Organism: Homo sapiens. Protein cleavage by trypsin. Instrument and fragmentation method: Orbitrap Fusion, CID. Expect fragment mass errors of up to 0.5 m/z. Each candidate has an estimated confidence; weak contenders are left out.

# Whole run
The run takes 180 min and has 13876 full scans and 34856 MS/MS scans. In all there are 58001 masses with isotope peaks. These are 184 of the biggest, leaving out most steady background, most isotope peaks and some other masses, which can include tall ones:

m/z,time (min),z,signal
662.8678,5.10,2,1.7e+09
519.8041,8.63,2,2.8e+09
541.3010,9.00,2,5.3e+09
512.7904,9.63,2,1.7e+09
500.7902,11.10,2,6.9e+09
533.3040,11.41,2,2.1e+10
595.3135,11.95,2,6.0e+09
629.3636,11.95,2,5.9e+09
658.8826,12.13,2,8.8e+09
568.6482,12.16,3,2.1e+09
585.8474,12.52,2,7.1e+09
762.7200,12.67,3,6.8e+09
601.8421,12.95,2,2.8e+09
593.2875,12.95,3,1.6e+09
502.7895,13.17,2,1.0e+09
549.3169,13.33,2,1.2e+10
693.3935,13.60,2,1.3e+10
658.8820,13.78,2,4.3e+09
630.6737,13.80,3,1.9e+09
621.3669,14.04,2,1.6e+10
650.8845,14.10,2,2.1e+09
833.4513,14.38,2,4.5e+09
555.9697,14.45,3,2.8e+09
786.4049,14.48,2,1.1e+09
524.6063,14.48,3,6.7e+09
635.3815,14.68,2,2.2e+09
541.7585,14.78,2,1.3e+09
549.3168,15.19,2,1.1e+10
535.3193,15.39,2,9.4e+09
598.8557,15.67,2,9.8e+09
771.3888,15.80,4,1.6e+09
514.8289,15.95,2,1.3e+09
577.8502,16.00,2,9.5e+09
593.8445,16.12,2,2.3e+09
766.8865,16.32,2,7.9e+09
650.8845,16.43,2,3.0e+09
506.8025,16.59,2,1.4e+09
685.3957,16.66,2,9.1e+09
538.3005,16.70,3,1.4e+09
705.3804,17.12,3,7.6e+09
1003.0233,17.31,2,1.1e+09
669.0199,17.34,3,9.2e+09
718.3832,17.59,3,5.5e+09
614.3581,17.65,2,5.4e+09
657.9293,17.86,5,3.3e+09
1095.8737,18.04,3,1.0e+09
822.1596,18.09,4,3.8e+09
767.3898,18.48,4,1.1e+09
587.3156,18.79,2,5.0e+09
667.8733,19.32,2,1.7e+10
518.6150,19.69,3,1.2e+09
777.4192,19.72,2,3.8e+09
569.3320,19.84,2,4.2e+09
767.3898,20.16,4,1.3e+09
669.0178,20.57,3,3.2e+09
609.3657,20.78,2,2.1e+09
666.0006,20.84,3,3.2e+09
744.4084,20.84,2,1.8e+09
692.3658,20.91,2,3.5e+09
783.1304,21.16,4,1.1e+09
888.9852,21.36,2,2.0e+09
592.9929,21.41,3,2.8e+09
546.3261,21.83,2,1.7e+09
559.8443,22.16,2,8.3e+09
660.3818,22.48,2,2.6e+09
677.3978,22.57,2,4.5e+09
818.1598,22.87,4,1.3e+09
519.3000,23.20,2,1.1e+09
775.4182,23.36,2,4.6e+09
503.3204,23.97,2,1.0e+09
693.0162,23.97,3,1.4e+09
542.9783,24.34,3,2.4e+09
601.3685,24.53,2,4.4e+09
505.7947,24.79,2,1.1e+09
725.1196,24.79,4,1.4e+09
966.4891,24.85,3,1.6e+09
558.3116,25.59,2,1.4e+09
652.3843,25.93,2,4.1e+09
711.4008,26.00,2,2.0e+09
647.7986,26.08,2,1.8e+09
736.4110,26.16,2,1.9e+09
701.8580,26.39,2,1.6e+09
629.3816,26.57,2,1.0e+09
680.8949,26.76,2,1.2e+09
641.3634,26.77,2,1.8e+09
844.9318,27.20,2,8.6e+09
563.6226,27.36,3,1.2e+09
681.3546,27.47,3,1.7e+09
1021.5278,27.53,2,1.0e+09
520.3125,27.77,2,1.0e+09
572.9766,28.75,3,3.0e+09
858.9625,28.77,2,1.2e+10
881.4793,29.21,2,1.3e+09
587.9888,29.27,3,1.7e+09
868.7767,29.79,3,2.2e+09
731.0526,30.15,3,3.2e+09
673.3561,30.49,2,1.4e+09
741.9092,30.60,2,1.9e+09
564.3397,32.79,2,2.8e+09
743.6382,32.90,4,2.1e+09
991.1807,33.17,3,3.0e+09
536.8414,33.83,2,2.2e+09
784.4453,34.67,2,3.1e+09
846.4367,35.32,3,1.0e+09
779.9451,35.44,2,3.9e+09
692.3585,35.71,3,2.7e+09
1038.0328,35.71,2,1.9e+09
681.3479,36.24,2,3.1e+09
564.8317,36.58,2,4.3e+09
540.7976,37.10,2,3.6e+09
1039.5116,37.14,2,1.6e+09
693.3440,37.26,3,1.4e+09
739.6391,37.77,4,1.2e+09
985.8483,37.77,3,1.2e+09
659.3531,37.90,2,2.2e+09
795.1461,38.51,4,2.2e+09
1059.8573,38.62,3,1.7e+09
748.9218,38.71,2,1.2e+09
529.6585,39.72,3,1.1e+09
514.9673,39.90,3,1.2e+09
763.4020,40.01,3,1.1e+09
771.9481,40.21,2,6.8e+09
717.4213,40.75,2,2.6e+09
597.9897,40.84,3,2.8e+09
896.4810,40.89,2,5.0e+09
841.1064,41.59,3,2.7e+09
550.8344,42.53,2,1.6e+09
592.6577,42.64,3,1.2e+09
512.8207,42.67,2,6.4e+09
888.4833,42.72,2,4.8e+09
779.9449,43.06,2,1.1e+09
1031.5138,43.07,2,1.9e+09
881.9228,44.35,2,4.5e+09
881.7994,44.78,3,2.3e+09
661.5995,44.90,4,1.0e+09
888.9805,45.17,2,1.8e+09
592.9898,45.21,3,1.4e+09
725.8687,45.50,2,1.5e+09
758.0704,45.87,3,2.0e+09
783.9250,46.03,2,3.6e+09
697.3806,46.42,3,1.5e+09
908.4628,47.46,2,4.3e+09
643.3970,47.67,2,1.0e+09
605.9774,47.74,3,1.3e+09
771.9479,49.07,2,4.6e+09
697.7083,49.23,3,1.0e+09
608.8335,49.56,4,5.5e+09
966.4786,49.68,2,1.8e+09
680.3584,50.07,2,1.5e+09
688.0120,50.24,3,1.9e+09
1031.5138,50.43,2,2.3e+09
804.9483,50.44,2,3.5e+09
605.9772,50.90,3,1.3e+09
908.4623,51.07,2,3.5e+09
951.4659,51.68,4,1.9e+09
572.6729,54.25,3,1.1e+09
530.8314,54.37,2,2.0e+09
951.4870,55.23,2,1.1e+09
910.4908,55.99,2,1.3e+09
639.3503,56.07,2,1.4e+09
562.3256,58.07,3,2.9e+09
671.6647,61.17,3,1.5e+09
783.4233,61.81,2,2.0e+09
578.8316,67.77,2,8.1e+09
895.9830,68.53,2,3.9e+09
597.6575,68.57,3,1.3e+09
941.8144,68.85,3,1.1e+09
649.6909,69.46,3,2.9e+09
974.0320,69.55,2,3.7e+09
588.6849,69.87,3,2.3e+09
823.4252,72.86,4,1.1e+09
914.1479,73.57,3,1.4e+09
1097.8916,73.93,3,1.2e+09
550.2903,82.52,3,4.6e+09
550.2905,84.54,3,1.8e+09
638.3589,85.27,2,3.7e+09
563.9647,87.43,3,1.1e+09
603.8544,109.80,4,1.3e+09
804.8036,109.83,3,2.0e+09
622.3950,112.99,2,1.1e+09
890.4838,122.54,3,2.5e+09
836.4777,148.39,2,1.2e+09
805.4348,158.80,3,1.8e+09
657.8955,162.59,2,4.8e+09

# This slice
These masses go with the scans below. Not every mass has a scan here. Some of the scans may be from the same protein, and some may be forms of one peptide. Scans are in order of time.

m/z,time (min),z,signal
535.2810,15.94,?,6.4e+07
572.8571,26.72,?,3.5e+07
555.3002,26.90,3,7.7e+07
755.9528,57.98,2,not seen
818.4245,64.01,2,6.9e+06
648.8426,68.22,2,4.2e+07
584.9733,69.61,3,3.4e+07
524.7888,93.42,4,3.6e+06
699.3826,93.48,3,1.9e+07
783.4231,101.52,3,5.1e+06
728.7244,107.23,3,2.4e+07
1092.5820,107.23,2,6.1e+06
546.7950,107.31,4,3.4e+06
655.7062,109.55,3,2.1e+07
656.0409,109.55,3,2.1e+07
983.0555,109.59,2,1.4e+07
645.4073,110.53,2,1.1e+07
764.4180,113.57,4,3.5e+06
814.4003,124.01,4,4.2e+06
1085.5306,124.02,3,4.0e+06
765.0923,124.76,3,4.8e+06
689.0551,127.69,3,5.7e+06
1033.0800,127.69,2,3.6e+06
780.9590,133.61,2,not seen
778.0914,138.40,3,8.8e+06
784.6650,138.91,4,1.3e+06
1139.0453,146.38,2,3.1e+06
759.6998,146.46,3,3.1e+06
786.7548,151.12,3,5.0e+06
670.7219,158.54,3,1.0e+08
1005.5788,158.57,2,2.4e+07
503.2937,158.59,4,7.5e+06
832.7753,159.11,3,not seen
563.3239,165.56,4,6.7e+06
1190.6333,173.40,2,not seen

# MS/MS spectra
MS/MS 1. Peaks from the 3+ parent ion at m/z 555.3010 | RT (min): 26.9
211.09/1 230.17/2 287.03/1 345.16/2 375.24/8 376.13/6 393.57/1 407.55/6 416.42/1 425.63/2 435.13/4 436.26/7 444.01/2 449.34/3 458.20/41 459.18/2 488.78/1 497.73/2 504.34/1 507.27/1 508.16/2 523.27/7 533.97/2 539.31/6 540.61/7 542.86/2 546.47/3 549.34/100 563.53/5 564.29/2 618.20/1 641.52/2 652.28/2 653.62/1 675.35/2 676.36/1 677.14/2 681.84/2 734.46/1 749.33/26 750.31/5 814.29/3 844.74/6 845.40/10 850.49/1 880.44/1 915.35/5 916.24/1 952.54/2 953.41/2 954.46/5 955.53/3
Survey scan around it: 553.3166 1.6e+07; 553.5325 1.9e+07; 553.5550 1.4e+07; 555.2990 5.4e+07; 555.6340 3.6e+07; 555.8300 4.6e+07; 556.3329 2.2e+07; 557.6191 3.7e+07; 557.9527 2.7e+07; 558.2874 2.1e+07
Peak annotations:
- parent-H2O³⁺, 549.34
- b6²⁺, 458.20
- y4, 749.33
- y4²⁺, 375.24
- y2, 539.31
- b5²⁺, 407.55
- b6, 915.35
- b8²⁺, 563.53
- y4+i, 750.31
- b5, 814.29
- b4, 677.14
- y5²⁺, 425.63
- b6+i, 916.24
Top candidate: [+229.1629]-GETC[+57.0215]HTPLYK[+229.1629]
Estimated probability: 99%

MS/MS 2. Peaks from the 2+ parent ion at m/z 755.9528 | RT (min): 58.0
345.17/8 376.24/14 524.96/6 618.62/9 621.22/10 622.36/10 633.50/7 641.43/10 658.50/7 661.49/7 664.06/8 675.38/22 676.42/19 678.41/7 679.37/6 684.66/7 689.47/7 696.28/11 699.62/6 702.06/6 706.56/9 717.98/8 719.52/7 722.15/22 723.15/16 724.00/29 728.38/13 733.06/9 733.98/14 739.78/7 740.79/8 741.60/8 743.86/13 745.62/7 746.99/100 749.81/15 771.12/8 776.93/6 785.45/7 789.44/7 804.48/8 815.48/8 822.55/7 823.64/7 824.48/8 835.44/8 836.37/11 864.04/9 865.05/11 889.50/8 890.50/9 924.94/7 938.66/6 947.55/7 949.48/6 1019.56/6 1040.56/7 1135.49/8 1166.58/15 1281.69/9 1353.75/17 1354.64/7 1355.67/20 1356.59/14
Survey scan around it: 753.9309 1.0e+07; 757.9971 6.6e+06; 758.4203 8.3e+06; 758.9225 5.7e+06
Peak annotations:
- parent-H2O²⁺, 746.99
- y1, 376.24
- b8, 1135.49
- y5, 804.48
- b5, 822.55
- y7, 1040.56
Top candidate: [+229.1629]-QIHVDIEAK[+229.1629]
Estimated probability: 60%

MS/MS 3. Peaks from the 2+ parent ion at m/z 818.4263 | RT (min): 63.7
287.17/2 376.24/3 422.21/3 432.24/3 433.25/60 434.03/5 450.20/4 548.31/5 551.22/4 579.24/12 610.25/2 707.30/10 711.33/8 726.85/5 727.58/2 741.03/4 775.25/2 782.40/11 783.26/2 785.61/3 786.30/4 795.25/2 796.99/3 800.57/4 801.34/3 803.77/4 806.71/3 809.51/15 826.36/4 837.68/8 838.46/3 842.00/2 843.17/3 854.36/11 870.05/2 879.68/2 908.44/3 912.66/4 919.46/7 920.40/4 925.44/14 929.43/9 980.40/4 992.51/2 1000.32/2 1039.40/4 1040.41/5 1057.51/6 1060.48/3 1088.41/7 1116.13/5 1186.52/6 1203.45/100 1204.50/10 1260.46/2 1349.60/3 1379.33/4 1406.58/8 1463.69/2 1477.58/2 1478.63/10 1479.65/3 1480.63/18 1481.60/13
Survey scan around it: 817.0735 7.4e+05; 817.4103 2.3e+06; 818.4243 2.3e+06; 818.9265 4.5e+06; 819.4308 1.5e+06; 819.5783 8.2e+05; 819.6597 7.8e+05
Peak annotations:
- b8, 1203.45
- y2, 433.25
- parent-H2O²⁺, 809.51
- b6, 925.44
- b3, 579.24
- y5, 782.40
- b5, 854.36
- b4, 707.30
- b8+i, 1204.50
- y6, 929.43
- y4, 711.33
- b7, 1088.41
- y7, 1057.51
- y3, 548.31
- y7-NH3, 1040.41
- y7-H2O, 1039.40
- a5, 826.36
- a3, 551.22
- b2, 450.20
- y9, 1349.60
- b6-NH3, 908.44
- y1, 376.24
- a2, 422.21
- b2-H2O, 432.24
- a7, 1060.48
- y5+i, 783.26
- b9, 1260.46
- b1, 287.17
Top candidate: [+229.1629]-GYEQFAYDGK[+229.1629]
Estimated probability: 99%

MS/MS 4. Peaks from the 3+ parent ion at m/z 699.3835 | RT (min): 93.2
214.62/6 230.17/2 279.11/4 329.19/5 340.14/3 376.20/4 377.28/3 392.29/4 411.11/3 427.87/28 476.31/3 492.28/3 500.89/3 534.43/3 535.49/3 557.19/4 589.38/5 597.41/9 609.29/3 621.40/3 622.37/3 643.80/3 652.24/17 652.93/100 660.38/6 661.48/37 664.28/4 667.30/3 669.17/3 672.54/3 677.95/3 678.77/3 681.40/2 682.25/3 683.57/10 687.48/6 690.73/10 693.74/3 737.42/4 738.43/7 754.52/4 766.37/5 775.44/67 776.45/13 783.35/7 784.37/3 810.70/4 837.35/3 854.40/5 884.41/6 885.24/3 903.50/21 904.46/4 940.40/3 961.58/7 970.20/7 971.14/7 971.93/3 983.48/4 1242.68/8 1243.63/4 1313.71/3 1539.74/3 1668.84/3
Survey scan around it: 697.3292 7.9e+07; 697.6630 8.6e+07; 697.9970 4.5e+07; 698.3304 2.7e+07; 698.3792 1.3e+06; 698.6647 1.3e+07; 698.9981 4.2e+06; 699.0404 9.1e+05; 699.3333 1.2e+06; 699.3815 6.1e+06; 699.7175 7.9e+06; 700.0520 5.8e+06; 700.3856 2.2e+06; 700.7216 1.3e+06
Peak annotations:
- b5, 775.44
- y11²⁺, 661.48
- y7²⁺, 427.87
- b6, 903.50
- y11-H2O²⁺, 652.24
- b5+i, 776.45
- y10²⁺, 597.41
- b9, 1242.68
- y6, 783.35
- b15²⁺, 961.58
- y15²⁺, 884.41
- b4, 660.38
- y3²⁺, 214.62
- b3, 589.38
- y7, 854.40
- b1, 329.19
- y6-NH3, 766.37
- b9+i, 1243.63
- b6+i, 904.46
- y4²⁺, 279.11
- y13²⁺, 754.52
- y6²⁺, 392.29
- b2, 476.31
- y8²⁺, 492.28
- b13, 1668.84
- b10, 1313.71
- b12, 1539.74
- y6+i, 784.37
- y7-NH3, 837.35
Top candidate: [+229.1629]-VFLADQPIEAPEEPRR
Estimated probability: 99%

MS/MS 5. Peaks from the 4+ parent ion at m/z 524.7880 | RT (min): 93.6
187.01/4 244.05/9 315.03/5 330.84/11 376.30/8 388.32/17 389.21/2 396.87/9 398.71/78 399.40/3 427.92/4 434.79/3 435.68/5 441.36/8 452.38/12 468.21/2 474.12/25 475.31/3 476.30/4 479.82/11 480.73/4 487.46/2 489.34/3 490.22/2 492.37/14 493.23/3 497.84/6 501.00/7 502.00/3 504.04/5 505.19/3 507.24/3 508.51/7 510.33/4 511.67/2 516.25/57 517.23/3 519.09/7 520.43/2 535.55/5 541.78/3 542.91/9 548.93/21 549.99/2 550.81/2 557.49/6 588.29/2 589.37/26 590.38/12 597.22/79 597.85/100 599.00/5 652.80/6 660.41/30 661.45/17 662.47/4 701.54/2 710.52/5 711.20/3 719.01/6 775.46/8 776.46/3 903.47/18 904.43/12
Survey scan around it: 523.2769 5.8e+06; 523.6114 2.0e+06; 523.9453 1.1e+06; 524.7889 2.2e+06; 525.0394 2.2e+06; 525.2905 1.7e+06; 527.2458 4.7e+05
Same neutral mass as scan 4, at another charge and at about the same time. The peaks in common include that scan's b2, b3, b4, b5, b6, y8²⁺ and y10²⁺.
Peak annotations:
- y10²⁺, 597.22
- y10³⁺, 398.71
- b4, 660.41
- b3, 589.37
- y9²⁺, 548.93
- b6, 903.47
- b5²⁺, 388.32
- y8²⁺, 492.37
- b6²⁺, 452.38
- b6+i, 904.43
- b3+i, 590.38
- b4²⁺, 330.84
- y12³⁺, 479.82
- b5, 775.46
- y12²⁺, 719.01
- b2, 476.30
- b5+i, 776.46
Top candidate: [+229.1629]-VFLADQPIEAPEEPRR
Estimated probability: 99%

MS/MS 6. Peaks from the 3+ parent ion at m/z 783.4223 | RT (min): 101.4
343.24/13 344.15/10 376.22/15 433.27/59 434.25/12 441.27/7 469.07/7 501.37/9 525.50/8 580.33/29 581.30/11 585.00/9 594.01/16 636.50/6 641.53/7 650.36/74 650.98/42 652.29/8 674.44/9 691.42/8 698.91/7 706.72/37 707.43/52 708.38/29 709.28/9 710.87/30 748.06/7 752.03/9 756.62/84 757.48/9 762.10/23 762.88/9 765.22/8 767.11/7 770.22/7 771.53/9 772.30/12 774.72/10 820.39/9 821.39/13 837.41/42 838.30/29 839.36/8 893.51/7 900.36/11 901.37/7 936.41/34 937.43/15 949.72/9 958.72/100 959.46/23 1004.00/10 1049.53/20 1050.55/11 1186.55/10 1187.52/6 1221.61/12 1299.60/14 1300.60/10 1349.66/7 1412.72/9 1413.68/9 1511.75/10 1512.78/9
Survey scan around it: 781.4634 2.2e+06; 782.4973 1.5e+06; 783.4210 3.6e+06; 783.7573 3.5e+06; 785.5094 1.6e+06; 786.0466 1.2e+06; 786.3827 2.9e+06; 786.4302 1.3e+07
Peak annotations:
- b15²⁺, 958.72
- b12²⁺, 756.62
- b10²⁺, 650.36
- y2, 433.27
- y5, 837.41
- b11²⁺, 706.72
- y6, 936.41
- y4, 708.38
- y3, 580.33
- y7, 1049.53
- b9²⁺, 594.01
- y1, 376.22
- y6+i, 937.43
- b10, 1299.60
- b13²⁺, 821.39
- b5, 772.30
- y2+i, 434.25
- y7+i, 1050.55
- y3+i, 581.30
- b6, 900.36
- b9, 1186.55
- b12, 1511.75
- b10+i, 1300.60
- y4+i, 709.28
- y10²⁺, 674.44
- b11, 1412.72
- b11+i, 1413.68
- b15-H2O²⁺, 949.72
- b12+i, 1512.78
- b7²⁺, 501.37
- y5-NH3, 820.39
- y4-NH3, 691.42
- y7²⁺, 525.50
- y14-H2O²⁺, 893.51
- b6+i, 901.37
- b10-H2O²⁺, 641.53
- b9+i, 1187.52
Top candidate: [+229.1629]-ADELNQTGQILVEQM[+15.9949]GK[+229.1629]
Estimated probability: 99%

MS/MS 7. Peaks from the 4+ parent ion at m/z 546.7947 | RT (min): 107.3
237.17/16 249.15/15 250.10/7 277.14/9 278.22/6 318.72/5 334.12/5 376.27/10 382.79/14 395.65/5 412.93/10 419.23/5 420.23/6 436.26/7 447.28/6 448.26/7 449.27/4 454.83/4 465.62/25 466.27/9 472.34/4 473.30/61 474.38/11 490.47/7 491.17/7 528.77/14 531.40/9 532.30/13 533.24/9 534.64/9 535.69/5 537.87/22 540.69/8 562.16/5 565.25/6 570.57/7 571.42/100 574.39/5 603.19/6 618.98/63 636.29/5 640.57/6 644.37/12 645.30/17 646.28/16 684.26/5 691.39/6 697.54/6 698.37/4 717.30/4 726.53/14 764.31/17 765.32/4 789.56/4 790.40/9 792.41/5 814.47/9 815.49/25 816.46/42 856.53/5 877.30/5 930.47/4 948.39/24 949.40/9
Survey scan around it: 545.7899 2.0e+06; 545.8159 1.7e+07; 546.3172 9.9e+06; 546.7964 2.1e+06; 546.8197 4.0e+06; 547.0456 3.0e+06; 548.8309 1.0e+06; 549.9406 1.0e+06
Peak annotations:
- y9²⁺, 618.98
- y2, 473.30
- b9, 948.39
- a2 or y2²⁺, 237.17
- y2+i, 474.38
- y1, 376.27
- b7, 790.40
- b9+i, 949.40
- b6, 691.39
- b15²⁺, 792.41
- b8, 877.30
- b16²⁺, 856.53
- b9-H2O, 930.47
Top candidate: TYITDPVSAPC[+57.0215]APPLQPK[+229.1629]
Estimated probability: 99%

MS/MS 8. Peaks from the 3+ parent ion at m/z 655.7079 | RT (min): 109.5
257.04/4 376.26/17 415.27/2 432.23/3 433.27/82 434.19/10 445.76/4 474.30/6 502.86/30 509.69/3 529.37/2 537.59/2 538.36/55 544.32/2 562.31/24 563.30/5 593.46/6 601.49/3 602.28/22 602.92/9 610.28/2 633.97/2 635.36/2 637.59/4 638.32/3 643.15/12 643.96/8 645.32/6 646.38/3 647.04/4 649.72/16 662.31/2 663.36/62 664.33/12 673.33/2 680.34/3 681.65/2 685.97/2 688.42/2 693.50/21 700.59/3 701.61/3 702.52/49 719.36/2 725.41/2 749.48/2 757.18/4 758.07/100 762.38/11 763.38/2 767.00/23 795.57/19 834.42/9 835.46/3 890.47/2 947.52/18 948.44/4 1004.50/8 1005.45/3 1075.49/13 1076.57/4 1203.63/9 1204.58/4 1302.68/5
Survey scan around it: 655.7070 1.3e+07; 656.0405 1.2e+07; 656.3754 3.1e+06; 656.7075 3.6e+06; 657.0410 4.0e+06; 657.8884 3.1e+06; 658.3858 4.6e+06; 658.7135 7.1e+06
Peak annotations:
- b12-H2O²⁺, 758.07
- y2, 433.27
- y4, 663.36
- b8²⁺, 538.36
- b11²⁺, 702.52
- b7²⁺, 502.86
- y3, 562.31
- b12²⁺, 767.00
- b9²⁺, 602.28
- b11-H2O²⁺, 693.50
- b13²⁺, 795.57
- b6, 947.52
- y1, 376.26
- parent-H2O³⁺, 649.72
- b8, 1075.49
- y4+i, 664.33
- y5 or y12²⁺, 762.38
- y2+i, 434.19
- b9, 1203.63
- b5, 834.42
- b7, 1004.50
- b9-H2O²⁺, 593.46
- y4-H2O, 645.32
- y3+i, 563.30
- b10, 1302.68
- b6+i, 948.44
- b9+i, 1204.58
- b8+i, 1076.57
- y6²⁺, 445.76
- b5+i, 835.46
- b7+i, 1005.45
- y8²⁺, 509.69
- y6, 890.47
- y2-H2O, 415.27
- y3-H2O, 544.32
- b4, 719.36
Top candidate: [+229.1629]-VLYNDLGAQVTEGK[+229.1629]
Estimated probability: 99%

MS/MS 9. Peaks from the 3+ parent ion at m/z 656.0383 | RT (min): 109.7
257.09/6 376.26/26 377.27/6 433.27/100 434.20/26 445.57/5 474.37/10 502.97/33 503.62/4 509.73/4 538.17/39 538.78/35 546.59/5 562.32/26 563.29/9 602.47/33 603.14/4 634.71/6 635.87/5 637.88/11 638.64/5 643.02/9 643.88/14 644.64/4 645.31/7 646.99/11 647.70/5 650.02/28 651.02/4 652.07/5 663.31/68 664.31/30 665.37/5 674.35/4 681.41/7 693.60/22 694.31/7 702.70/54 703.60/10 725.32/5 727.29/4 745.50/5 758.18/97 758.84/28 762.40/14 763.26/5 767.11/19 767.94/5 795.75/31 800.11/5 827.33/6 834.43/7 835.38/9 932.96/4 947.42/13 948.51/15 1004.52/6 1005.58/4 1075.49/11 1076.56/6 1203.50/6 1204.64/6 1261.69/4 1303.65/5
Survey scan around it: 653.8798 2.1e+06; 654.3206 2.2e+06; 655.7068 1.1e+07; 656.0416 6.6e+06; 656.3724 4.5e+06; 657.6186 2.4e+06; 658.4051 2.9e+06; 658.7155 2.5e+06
Peak annotations:
- y2, 433.27
- b12-H2O²⁺, 758.18
- y4, 663.31
- b11²⁺, 702.70
- b8²⁺, 538.17
- b9²⁺, 602.47
- b7²⁺, 502.97
- b13²⁺, 795.75
- y4+i, 664.31
- parent-H2O³⁺, 650.02
- y3, 562.32
- y1, 376.26
- y2+i, 434.20
- b11-H2O²⁺, 693.60
- b12²⁺, 767.11
- y5, 762.40
- b6, 947.42
- b8, 1075.49
- b6²⁺, 474.37
- b10-H2O²⁺, 643.02
- y3+i, 563.29
- b5, 834.43
- y4-H2O, 645.31
- b8+i, 1076.56
- b9, 1203.50
- y1+i, 377.27
- b7, 1004.52
- y5+i, 763.26
- y8²⁺, 509.73
- b7+i, 1005.58
Top candidate: [+229.1629]-VLYNDLGAQVTEGK[+229.1629] isolated at M+1
Estimated probability: 65%
Next best: [+229.1629]-VLYN[+0.9840]DLGAQVTEGK[+229.1629], probability 15%; [+229.1629]-VLYNDLGAQ[+0.9840]VTEGK[+229.1629], probability 5%

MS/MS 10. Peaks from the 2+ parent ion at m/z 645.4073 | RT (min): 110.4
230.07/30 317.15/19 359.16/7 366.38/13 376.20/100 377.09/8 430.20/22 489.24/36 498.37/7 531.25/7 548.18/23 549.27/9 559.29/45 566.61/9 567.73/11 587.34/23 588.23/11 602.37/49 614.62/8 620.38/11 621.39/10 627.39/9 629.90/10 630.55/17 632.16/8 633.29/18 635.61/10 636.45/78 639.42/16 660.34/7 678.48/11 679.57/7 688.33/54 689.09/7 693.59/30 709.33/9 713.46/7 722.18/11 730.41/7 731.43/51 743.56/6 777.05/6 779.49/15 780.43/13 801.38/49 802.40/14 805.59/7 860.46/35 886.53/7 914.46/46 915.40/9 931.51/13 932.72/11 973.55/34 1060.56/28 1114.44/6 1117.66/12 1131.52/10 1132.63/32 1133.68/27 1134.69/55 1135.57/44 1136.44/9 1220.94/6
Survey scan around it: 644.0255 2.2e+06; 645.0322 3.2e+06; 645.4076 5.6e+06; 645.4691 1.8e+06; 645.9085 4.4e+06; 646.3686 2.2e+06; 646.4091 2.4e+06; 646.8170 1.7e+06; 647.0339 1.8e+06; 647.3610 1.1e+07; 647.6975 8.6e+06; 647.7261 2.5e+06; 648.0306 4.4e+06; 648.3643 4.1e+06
Peak annotations:
- y1, 376.20
- parent-H2O²⁺, 636.45
- b4, 688.33
- y4, 731.43
- b5, 801.38
- y3, 602.37
- b6, 914.46
- b3, 559.29
- y2, 489.24
- y5, 860.46
- y6, 973.55
- b2, 430.20
- b1, 317.15
- b5+i, 802.40
- y4²⁺, 366.38
- b6+i, 915.40
- y1+i, 377.09
- a6, 886.53
- y1-NH3, 359.16
- y4-H2O, 713.46
- a4, 660.34
- a3, 531.25
Top candidate: [+229.1629]-SLEELIK[+229.1629]
Estimated probability: 98%

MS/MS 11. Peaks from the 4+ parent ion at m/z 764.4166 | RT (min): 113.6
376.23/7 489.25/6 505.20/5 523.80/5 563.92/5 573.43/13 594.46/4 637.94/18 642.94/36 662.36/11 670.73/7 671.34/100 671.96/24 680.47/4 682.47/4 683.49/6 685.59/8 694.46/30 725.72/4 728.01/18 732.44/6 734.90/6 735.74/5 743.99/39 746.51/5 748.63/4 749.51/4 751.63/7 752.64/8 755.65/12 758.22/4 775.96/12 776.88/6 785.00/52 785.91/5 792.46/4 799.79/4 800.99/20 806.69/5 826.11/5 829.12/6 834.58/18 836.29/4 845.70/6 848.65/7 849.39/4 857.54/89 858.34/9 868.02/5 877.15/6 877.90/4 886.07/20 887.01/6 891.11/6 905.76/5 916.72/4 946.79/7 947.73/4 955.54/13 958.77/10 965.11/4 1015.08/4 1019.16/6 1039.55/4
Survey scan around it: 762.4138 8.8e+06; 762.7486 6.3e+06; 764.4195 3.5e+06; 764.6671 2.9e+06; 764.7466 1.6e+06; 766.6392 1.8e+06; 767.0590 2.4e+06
Peak annotations:
- y11²⁺, 671.34
- b15²⁺, 857.54
- y13²⁺, 785.00
- b13²⁺, 743.99
- y10²⁺, 642.94
- b12²⁺, 694.46
- b16²⁺, 886.07
- b14²⁺, 800.99
- b11²⁺, 637.94
- y14²⁺, 834.58
- y12²⁺, 728.01
- b10²⁺, 573.43
- y16²⁺, 955.54
- y13-H2O²⁺, 775.96
- a6 or y11-H2O²⁺, 662.36
- y1, 376.23
- y15²⁺, 891.11
Top candidate: VLQVLHQNNVELVNIGGTDIVDGNHK[+229.1629]
Estimated probability: 99%

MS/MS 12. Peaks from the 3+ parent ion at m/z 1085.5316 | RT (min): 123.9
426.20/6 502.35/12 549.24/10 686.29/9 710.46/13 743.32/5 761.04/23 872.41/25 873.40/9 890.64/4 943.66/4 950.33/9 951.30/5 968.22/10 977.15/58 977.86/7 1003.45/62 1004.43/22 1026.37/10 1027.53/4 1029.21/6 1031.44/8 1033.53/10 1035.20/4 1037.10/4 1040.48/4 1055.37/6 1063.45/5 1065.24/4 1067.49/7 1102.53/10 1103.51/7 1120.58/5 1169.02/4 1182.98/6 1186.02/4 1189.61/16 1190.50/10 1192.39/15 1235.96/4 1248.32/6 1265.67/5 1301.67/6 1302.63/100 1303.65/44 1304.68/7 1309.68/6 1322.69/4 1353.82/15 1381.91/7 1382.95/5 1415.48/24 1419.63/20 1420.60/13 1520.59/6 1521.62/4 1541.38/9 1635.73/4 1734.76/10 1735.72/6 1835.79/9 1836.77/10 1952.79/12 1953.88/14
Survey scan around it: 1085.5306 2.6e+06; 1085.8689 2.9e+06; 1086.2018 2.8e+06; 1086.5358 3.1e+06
Peak annotations:
- b10, 1302.63
- y9, 1003.45
- y18²⁺, 977.15
- b10+i, 1303.65
- b6, 872.41
- y26²⁺, 1415.48
- y14²⁺, 761.04
- y9+i, 1004.43
- y13, 1419.63
- b9, 1189.61
- y22²⁺, 1192.39
- b23²⁺, 1353.82
- y18+i, 1953.88
- y13²⁺, 710.46
- y13+i, 1420.60
- y9²⁺, 502.35
- y18, 1952.79
- y5, 549.24
- y19²⁺, 1033.53
- b14, 1734.76
- y10, 1102.53
- b15+i, 1836.77
- b9+i, 1190.50
- b8, 1026.37
- b6+i, 873.40
- b15, 1835.79
- y6, 686.29
- y10+i, 1103.51
- y22-H2O²⁺, 1182.98
- b2, 426.20
- b14+i, 1735.72
- y14, 1520.59
- b5, 743.32
- y11, 1265.67
- y12, 1322.69
- b8+i, 1027.53
- y15, 1635.73
- y14+i, 1521.62
Top candidate: [+229.1629]-PVPGYEPGYIPGYDTPGYVPGYHGPGYR
Estimated probability: 99%

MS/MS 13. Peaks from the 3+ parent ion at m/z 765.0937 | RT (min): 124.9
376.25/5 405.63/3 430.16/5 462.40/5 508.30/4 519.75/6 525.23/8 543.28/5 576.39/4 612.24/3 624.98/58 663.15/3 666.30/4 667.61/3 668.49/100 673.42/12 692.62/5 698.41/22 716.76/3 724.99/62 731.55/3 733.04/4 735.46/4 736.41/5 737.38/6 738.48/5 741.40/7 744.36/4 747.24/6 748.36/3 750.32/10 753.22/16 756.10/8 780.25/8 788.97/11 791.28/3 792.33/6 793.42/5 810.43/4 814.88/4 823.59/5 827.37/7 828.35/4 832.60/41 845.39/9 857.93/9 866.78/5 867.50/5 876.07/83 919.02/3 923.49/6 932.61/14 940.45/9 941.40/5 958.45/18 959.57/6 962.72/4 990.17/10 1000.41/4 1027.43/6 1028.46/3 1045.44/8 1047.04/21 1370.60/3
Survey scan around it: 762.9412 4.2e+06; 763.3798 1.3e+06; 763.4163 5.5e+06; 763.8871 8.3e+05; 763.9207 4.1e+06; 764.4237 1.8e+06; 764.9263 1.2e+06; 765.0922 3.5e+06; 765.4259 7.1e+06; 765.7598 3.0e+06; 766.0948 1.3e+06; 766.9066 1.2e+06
Peak annotations:
- y10²⁺, 668.49
- y14²⁺, 876.07
- y11²⁺, 724.99
- y9²⁺, 624.98
- y13²⁺, 832.60
- y17³⁺, 698.41
- y17²⁺, 1047.04
- b9, 958.45
- y15²⁺, 932.61
- y4, 673.42
- y12²⁺, 788.97
- y16²⁺, 990.17
- b8, 845.39
- b9-H2O, 940.45
- y12-H2O²⁺ or y12-NH3²⁺, 780.25
- b5-H2O, 525.23
- b10, 1045.44
- b8-H2O, 827.37
- b10-H2O, 1027.43
- b9-H2O+i, 941.40
- b5, 543.28
- b4, 430.16
- y1, 376.25
- y5, 810.43
- b10-H2O+i, 1028.46
- b13, 1370.60
- b6-H2O, 612.24
Top candidate: TVNDLSSQLSPLDLHPSLK[+229.1629]
Estimated probability: 99%

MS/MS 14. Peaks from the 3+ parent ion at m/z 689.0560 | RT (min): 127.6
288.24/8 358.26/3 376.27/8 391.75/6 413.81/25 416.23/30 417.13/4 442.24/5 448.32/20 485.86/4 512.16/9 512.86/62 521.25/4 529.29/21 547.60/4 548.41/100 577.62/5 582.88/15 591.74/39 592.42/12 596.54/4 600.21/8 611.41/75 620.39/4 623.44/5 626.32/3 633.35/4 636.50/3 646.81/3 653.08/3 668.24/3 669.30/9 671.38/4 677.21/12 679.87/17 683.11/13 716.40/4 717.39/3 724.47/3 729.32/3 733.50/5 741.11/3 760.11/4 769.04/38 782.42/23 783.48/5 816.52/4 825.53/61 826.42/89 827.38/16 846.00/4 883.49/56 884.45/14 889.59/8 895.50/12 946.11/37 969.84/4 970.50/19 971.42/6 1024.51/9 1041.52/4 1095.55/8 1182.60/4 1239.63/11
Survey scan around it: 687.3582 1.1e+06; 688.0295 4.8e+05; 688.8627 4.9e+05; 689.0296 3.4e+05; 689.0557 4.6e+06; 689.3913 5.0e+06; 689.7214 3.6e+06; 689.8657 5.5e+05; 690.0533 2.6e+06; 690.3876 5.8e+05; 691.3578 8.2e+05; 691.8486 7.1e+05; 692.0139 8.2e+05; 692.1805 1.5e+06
Peak annotations:
- b8²⁺, 548.41
- y7, 826.42
- b10-H2O²⁺, 611.41
- b14²⁺, 825.53
- y8, 883.49
- b9²⁺, 591.74
- b13²⁺, 769.04
- b16²⁺, 946.11
- y3, 416.23
- y7²⁺, 413.81
- b5, 782.42
- y4, 529.29
- b6²⁺, 448.32
- y9, 970.50
- y7+i, 827.38
- b9-H2O²⁺, 582.88
- y8+i, 884.45
- parent-H2O³⁺, 683.11
- b6, 895.50
- b10, 1239.63
- b4, 669.30
- b7, 1024.51
- b15²⁺, 889.59
- y5, 600.21
- b8, 1095.55
- y2, 288.24
- y9+i, 971.42
- b12²⁺, 733.50
- y8²⁺, 442.24
- b5+i, 783.48
- y10, 1041.52
- b9, 1182.60
- y9²⁺, 485.86
- b14-H2O²⁺, 816.52
- y12-H2O²⁺, 633.35
- b10²⁺, 620.39
- y3+i, 417.13
- y10²⁺, 521.25
- b12-H2O²⁺, 724.47
- y6, 729.32
- b1, 358.26
Top candidate: [+229.1629]-QPDVILEASGPEAIQIR
Estimated probability: 99%

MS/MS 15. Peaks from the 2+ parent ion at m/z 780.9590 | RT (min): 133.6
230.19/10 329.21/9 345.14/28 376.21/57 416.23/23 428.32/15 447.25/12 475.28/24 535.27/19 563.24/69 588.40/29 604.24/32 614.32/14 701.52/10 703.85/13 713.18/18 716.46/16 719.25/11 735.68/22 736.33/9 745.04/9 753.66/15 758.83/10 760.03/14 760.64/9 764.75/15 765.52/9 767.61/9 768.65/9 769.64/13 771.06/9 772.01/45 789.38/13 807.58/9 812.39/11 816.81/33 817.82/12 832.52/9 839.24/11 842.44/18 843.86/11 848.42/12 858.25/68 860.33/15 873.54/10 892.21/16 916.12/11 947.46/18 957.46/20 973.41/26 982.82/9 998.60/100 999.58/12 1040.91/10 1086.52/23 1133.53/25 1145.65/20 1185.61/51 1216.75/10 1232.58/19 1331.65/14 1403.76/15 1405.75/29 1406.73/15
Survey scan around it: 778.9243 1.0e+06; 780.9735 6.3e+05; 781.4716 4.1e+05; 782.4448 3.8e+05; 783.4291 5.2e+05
Peak annotations:
- y1, 376.21
- b8, 1185.61
- parent-H2O²⁺, 772.01
- y3, 604.24
- y7, 1133.53
- b6, 957.46
- y8, 1232.58
- b5, 842.44
- y6, 947.46
- b2, 428.32
- b3, 614.32
- y5, 848.42
- y4, 719.25
- b1, 329.21
Top candidate: [+229.1629]-VVWVEDLDK[+229.1629]
Estimated probability: 99%

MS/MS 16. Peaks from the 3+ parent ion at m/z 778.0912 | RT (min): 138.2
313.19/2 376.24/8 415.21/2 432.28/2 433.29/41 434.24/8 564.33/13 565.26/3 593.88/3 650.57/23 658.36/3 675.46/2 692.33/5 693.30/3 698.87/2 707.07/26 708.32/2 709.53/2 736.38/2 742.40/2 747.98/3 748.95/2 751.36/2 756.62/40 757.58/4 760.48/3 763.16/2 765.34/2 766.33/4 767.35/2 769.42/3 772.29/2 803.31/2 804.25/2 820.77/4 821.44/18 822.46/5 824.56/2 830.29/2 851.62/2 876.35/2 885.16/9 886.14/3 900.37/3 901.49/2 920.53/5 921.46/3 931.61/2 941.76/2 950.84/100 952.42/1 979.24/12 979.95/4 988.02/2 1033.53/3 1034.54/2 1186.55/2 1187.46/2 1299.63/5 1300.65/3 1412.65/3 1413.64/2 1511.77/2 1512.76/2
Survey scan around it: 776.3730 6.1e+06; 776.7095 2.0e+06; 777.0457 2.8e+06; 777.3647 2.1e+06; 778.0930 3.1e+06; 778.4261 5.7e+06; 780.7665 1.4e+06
Against scan 6, the neutral mass is about 15.99 Da lighter. The peaks in common include that scan's b10, b10²⁺, b11, b11²⁺, b12, b12²⁺, y1 and y2. Moved by the same mass, divided by the ion's charge: scan 6's b15²⁺ to 950.84, y3 to 564.33, y4 to 692.33, y5 to 821.44, y6 to 920.53.
Peak annotations:
- b15²⁺, 950.84
- y2, 433.29
- b12²⁺, 756.62
- b11²⁺, 707.07
- b10²⁺, 650.57
- y5, 821.44
- y3, 564.33
- b16²⁺, 979.24
- b14²⁺, 885.16
- y2+i, 434.24
- y1, 376.24
- y4, 692.33
- b10, 1299.63
- y5+i, 822.46
- y6, 920.53
- y3+i, 565.26
- y4+i, 693.30
- b9²⁺, 593.88
- y6+i, 921.46
- b10+i, 1300.65
- b11, 1412.65
- y7, 1033.53
- b4, 658.36
- b6, 900.37
- b12, 1511.77
- b11+i, 1413.64
- b9, 1186.55
- b6+i, 901.49
Top candidate: [+229.1629]-ADELNQTGQILVEQMGK[+229.1629]
Estimated probability: 99%

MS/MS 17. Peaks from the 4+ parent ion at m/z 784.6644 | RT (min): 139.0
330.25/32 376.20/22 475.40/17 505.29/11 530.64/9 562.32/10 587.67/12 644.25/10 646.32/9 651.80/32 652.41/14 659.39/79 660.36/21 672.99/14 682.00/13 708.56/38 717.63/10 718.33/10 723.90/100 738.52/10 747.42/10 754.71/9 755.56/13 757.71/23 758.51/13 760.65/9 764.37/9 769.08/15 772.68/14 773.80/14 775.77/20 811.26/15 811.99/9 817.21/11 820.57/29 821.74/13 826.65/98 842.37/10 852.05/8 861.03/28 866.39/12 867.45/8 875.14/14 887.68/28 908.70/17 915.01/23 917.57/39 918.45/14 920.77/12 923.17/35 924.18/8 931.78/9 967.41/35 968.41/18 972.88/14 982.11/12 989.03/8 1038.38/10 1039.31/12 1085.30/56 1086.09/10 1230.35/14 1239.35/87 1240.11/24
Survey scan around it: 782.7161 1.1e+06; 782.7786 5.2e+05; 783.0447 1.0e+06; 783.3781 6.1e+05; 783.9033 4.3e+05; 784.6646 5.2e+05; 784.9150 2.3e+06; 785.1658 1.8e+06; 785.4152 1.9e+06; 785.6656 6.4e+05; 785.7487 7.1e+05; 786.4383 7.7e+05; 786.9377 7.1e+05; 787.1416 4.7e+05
Peak annotations:
- y17³⁺, 723.90
- b22³⁺, 826.65
- b22²⁺, 1239.35
- y4, 659.39
- y17²⁺, 1085.30
- b17²⁺, 917.57
- y10²⁺, 708.56
- y14²⁺, 923.17
- b9, 967.41
- y9²⁺, 651.80
- y4²⁺, 330.25
- y13²⁺, 887.68
- b16²⁺, 861.03
- y1, 376.20
- y4+i, 660.36
- b9+i, 968.41
- y2, 475.40
- b15²⁺, 811.26
- b13-H2O²⁺, 672.99
- b13²⁺, 682.00
- b8, 866.39
- b18²⁺, 982.11
- b14-H2O²⁺ or b20³⁺, 738.52
- b14²⁺, 747.42
- y3, 562.32
- b12²⁺, 646.32
- b16-H2O²⁺, 852.05
- b8+i, 867.45
Top candidate: VDHESLNATPQVAMQVLEIHYTPSVK[+229.1629]
Estimated probability: 99%

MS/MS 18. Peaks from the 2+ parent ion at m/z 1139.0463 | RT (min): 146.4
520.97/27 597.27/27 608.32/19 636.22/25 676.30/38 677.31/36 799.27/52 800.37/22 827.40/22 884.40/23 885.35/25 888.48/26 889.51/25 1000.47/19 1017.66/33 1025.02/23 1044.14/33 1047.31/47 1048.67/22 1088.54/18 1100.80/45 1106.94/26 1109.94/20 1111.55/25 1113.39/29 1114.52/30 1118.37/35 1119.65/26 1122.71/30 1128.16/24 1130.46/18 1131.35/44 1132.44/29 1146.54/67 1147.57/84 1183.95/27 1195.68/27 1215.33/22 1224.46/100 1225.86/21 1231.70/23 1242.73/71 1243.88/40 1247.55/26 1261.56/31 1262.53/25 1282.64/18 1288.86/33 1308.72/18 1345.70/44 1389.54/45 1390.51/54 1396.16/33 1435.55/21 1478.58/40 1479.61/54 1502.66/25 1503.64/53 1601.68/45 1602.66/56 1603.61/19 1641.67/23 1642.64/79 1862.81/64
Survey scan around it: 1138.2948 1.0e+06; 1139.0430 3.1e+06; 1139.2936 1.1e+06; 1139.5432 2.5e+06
Peak annotations:
- y10, 1146.54
- b4, 799.27
- b9, 1389.54
- b11, 1601.68
- b7, 1131.35
- y13, 1478.58
- y6, 676.30
- y9, 1017.66
- y11, 1261.56
- b7-H2O, 1113.39
- b7+i, 1132.44
- y8, 888.48
- b10, 1502.66
- y11+i, 1262.53
- b3, 636.22
- y14, 1641.67
- b4+i, 800.37
- a3, 608.32
- y9-NH3, 1000.47
Top candidate: [+229.1629]-WGYYGC[+57.0215]DEELVGPLYAR
Estimated probability: 99%

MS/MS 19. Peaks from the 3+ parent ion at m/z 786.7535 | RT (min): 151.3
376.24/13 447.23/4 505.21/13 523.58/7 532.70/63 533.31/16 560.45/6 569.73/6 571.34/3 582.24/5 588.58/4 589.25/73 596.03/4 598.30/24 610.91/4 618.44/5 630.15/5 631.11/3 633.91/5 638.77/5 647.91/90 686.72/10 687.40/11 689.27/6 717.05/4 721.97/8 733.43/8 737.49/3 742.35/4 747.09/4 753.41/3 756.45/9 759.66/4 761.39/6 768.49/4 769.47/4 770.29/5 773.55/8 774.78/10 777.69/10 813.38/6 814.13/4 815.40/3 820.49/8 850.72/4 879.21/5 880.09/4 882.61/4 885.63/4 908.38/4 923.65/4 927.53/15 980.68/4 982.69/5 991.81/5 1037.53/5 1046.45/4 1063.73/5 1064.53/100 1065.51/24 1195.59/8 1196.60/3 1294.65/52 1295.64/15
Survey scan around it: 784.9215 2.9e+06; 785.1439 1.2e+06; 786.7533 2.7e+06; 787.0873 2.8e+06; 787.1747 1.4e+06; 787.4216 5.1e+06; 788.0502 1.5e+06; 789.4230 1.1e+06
Peak annotations:
- y7, 1064.53
- b10²⁺, 647.91
- b9-H2O²⁺, 589.25
- y7²⁺, 532.70
- b10, 1294.65
- y7+i, 1065.51
- b9²⁺, 598.30
- b15²⁺, 927.53
- b10+i, 1295.64
- y1, 376.24
- y2, 505.21
- b11-H2O²⁺, 687.40
- y5, 820.49
- b9, 1195.59
- y4, 733.43
- b13²⁺, 813.38
- b5, 761.39
- b8²⁺, 569.73
- b7, 1037.53
- y3, 618.44
- y8²⁺, 582.24
- y9²⁺, 610.91
- b6, 908.38
- b9+i, 1196.60
Top candidate: [+229.1629]-VTTETFETGVPFSDLEK[+229.1629]
Estimated probability: 99%

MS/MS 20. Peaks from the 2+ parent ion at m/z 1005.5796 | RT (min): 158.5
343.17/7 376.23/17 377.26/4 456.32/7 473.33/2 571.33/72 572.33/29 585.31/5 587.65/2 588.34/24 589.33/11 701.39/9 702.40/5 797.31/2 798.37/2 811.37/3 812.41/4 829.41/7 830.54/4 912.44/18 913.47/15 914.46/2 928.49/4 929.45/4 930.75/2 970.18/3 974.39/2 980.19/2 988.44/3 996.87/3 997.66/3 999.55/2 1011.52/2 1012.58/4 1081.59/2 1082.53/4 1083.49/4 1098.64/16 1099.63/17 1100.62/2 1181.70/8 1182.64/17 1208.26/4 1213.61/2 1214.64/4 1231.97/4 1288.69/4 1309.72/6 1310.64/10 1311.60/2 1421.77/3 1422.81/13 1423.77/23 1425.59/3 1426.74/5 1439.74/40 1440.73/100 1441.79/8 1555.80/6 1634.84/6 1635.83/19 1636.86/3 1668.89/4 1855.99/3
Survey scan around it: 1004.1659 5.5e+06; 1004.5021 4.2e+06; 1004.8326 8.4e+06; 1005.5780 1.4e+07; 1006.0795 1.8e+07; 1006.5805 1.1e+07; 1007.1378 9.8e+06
Peak annotations:
- b3, 571.33
- y11, 1439.74
- b3+i, 572.33
- y3, 588.34
- b6, 912.44
- y1, 376.23
- y8, 1098.64
- b11, 1422.81
- y3+i, 589.33
- y4, 701.39
- b9, 1181.70
- b2, 456.32
- y5, 829.41
- b1, 343.17
- b10, 1309.72
- b13, 1634.84
- y4+i, 702.40
- y6, 928.49
- y1+i, 377.26
- b8, 1082.53
- y5+i, 830.54
- y5-NH3, 812.41
- y5-H2O, 811.37
- y11-H2O, 1421.77
- y7, 999.55
- b7, 1011.52
- b5, 797.31
- y9, 1213.61
- y8-NH3, 1081.59
- y2-H2O, 473.33
Top candidate: [+229.1629]-LLDPEDVAVQLPDK[+229.1629]
Estimated probability: 99%

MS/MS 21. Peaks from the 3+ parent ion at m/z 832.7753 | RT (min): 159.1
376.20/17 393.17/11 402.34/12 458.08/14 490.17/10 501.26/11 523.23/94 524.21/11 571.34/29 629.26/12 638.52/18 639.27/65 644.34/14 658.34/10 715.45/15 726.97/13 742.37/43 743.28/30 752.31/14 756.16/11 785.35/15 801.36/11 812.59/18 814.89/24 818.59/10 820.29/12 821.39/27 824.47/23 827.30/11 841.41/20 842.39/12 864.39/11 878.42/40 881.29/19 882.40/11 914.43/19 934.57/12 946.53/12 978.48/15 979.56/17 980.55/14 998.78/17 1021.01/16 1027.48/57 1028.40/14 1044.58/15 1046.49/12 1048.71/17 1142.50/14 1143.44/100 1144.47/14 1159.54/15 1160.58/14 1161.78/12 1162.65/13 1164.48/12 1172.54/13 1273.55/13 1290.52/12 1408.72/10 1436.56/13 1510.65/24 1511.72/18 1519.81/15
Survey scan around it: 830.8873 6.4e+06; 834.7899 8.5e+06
Peak annotations:
- y13³⁺, 523.23
- y6, 742.37
- b14²⁺, 878.42
- b3, 571.34
- y7-NH3, 824.47
- y7, 841.41
- b16²⁺, 998.78
- b5, 715.45
- b9, 1159.54
- y8, 978.48
- b8, 1044.58
- b9+i, 1160.58
- b2, 458.08
- y12²⁺, 726.97
- y5, 629.26
- b15²⁺, 934.57
- y3, 402.34
- y7+i, 842.39
- y4, 501.26
- b4, 658.34
Top candidate: [+229.1629]-LDLSGLTDDETEHVLQVVQR
Estimated probability: 99%

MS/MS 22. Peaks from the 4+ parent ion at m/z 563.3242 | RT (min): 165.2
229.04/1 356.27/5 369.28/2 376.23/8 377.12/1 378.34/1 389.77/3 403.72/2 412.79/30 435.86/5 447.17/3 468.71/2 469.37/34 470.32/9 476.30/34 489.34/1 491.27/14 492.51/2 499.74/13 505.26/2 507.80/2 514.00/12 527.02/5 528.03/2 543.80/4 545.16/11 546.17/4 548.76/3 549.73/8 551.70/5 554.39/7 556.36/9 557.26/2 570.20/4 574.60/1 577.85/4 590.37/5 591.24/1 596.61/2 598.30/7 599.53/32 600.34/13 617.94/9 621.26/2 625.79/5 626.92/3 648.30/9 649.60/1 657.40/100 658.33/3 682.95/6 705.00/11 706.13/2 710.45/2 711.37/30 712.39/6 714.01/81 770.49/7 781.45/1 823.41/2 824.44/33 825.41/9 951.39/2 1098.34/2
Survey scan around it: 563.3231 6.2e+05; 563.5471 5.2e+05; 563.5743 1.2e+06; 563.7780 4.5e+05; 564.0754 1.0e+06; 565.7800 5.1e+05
Peak annotations:
- y9²⁺, 657.40
- y10²⁺, 714.01
- b7²⁺, 469.37
- y10³⁺, 476.30
- b6, 824.44
- y8²⁺, 599.53
- b6²⁺, 412.79
- b5, 711.37
- y6²⁺, 499.74
- y11³⁺, 514.00
- y10-H2O²⁺, 705.00
- b10-H2O²⁺, 617.94
- y7²⁺, 556.36
- b6+i, 825.41
- y9-H2O²⁺, 648.30
- y1, 376.23
- y11²⁺, 770.49
- b4, 598.30
- b5+i, 712.39
- y5²⁺, 435.86
- y2, 505.26
- y1+i, 377.12
Top candidate: [+229.1629]-PVGDLLIDSLQDHIEK[+229.1629]
Estimated probability: 85%
Next best: [+229.1629]-PVGDLLIDSLQDHLEK[+229.1629], probability 15%
The sequence fits with Ile and with Leu.

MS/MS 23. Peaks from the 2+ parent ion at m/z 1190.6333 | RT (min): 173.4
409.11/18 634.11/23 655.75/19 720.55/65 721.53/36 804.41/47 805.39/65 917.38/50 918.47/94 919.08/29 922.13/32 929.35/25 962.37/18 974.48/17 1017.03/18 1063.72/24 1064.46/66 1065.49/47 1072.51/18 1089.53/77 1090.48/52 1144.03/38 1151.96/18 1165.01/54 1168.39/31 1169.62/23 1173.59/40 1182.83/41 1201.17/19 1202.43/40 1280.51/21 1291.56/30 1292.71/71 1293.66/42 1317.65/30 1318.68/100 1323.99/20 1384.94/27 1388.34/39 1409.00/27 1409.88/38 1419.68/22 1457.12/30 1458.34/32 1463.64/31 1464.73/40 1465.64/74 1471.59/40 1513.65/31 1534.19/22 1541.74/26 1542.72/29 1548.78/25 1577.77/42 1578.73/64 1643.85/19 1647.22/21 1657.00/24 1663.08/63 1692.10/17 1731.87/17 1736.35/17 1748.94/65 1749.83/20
Peak annotations:
- b9, 1089.53
- y4, 720.55
- b9+i, 1090.48
- b7, 917.38
- b6, 804.41
- b10, 1202.43
- y4+i, 721.53
- y11, 1463.64
- b11, 1317.65
- y9, 1291.56
- y7, 1063.72
- b4, 634.11
- y6, 962.37
- b8, 974.48
Top candidate: [+229.1629]-STSEGLLGDLDTEISWAK[+229.1629]
Estimated probability: 99%

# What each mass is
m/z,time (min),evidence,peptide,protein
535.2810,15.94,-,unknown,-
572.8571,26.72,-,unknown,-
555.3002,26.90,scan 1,[+229.1629]-GETC[+57.0215]HTPLYK[+229.1629],CNTNAP1
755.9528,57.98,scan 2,[+229.1629]-QIHVDIEAK[+229.1629] (uncertain),"UTRN, if the peptide is right"
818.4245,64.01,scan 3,[+229.1629]-GYEQFAYDGK[+229.1629],HLA-E
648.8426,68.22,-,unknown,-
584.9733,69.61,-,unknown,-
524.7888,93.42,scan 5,[+229.1629]-VFLADQPIEAPEEPRR,UTRN
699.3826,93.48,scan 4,[+229.1629]-VFLADQPIEAPEEPRR,UTRN
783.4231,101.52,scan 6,[+229.1629]-ADELNQTGQILVEQM[+15.9949]GK[+229.1629],UTRN
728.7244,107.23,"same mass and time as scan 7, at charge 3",TYITDPVSAPC[+57.0215]APPLQPK[+229.1629],LPP
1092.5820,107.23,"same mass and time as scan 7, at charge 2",TYITDPVSAPC[+57.0215]APPLQPK[+229.1629],LPP
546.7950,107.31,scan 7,TYITDPVSAPC[+57.0215]APPLQPK[+229.1629],LPP
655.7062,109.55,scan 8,[+229.1629]-VLYNDLGAQVTEGK[+229.1629],UTRN
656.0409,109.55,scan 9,[+229.1629]-VLYNDLGAQVTEGK[+229.1629] isolated at M+1 (modification uncertain),UTRN
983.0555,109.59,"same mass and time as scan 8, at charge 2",[+229.1629]-VLYNDLGAQVTEGK[+229.1629],UTRN
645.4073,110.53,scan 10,[+229.1629]-SLEELIK[+229.1629],UTRN (or a close relative)
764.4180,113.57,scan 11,VLQVLHQNNVELVNIGGTDIVDGNHK[+229.1629],UTRN
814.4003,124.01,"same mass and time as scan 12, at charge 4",[+229.1629]-PVPGYEPGYIPGYDTPGYVPGYHGPGYR,CNTNAP1
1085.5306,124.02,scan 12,[+229.1629]-PVPGYEPGYIPGYDTPGYVPGYHGPGYR,CNTNAP1
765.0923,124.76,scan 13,TVNDLSSQLSPLDLHPSLK[+229.1629],UTRN
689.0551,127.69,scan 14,[+229.1629]-QPDVILEASGPEAIQIR,UTRN
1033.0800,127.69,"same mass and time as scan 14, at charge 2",[+229.1629]-QPDVILEASGPEAIQIR,UTRN
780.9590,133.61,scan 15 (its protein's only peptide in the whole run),[+229.1629]-VVWVEDLDK[+229.1629],DDX3Y (rests on one peptide)
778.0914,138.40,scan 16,[+229.1629]-ADELNQTGQILVEQMGK[+229.1629],UTRN
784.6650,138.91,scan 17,VDHESLNATPQVAMQVLEIHYTPSVK[+229.1629],CADM2
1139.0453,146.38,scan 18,[+229.1629]-WGYYGC[+57.0215]DEELVGPLYAR,CNTNAP1
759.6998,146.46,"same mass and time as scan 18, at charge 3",[+229.1629]-WGYYGC[+57.0215]DEELVGPLYAR,CNTNAP1
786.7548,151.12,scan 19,[+229.1629]-VTTETFETGVPFSDLEK[+229.1629],UTRN
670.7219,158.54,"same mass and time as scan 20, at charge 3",[+229.1629]-LLDPEDVAVQLPDK[+229.1629],UTRN
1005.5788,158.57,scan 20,[+229.1629]-LLDPEDVAVQLPDK[+229.1629],UTRN
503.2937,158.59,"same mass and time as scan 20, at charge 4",[+229.1629]-LLDPEDVAVQLPDK[+229.1629],UTRN
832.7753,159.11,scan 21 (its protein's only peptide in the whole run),[+229.1629]-LDLSGLTDDETEHVLQVVQR,MYRIP (rests on one peptide)
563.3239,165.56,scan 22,[+229.1629]-PVGDLLIDSLQDHIEK[+229.1629],UTRN (or a close relative)
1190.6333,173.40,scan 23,[+229.1629]-STSEGLLGDLDTEISWAK[+229.1629],UTRN

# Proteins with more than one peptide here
- Scans 1, 12 and 18: 3 peptides of Contactin-associated protein 1 (CNTNAP1, P78357). These scans cover residues 20-36, 573-582 and 1031-1058 of its 1384 residues.
- Scans 4, 5, 6, 8, 9, 10, 11, 13, 14, 16, 19, 20, 22 and 23: 11 peptides of Utrophin (UTRN, P46939). These scans cover residues 96-121, 227-240, 745-761, 1523-1536, 1571-1588, 1761-1777, 1931-1947, 2567-2573, 2625-2640, 2719-2734 and 2751-2769 of its 3433 residues. 2 of the peptides could also come from a close relative. Scan 2 may belong here too.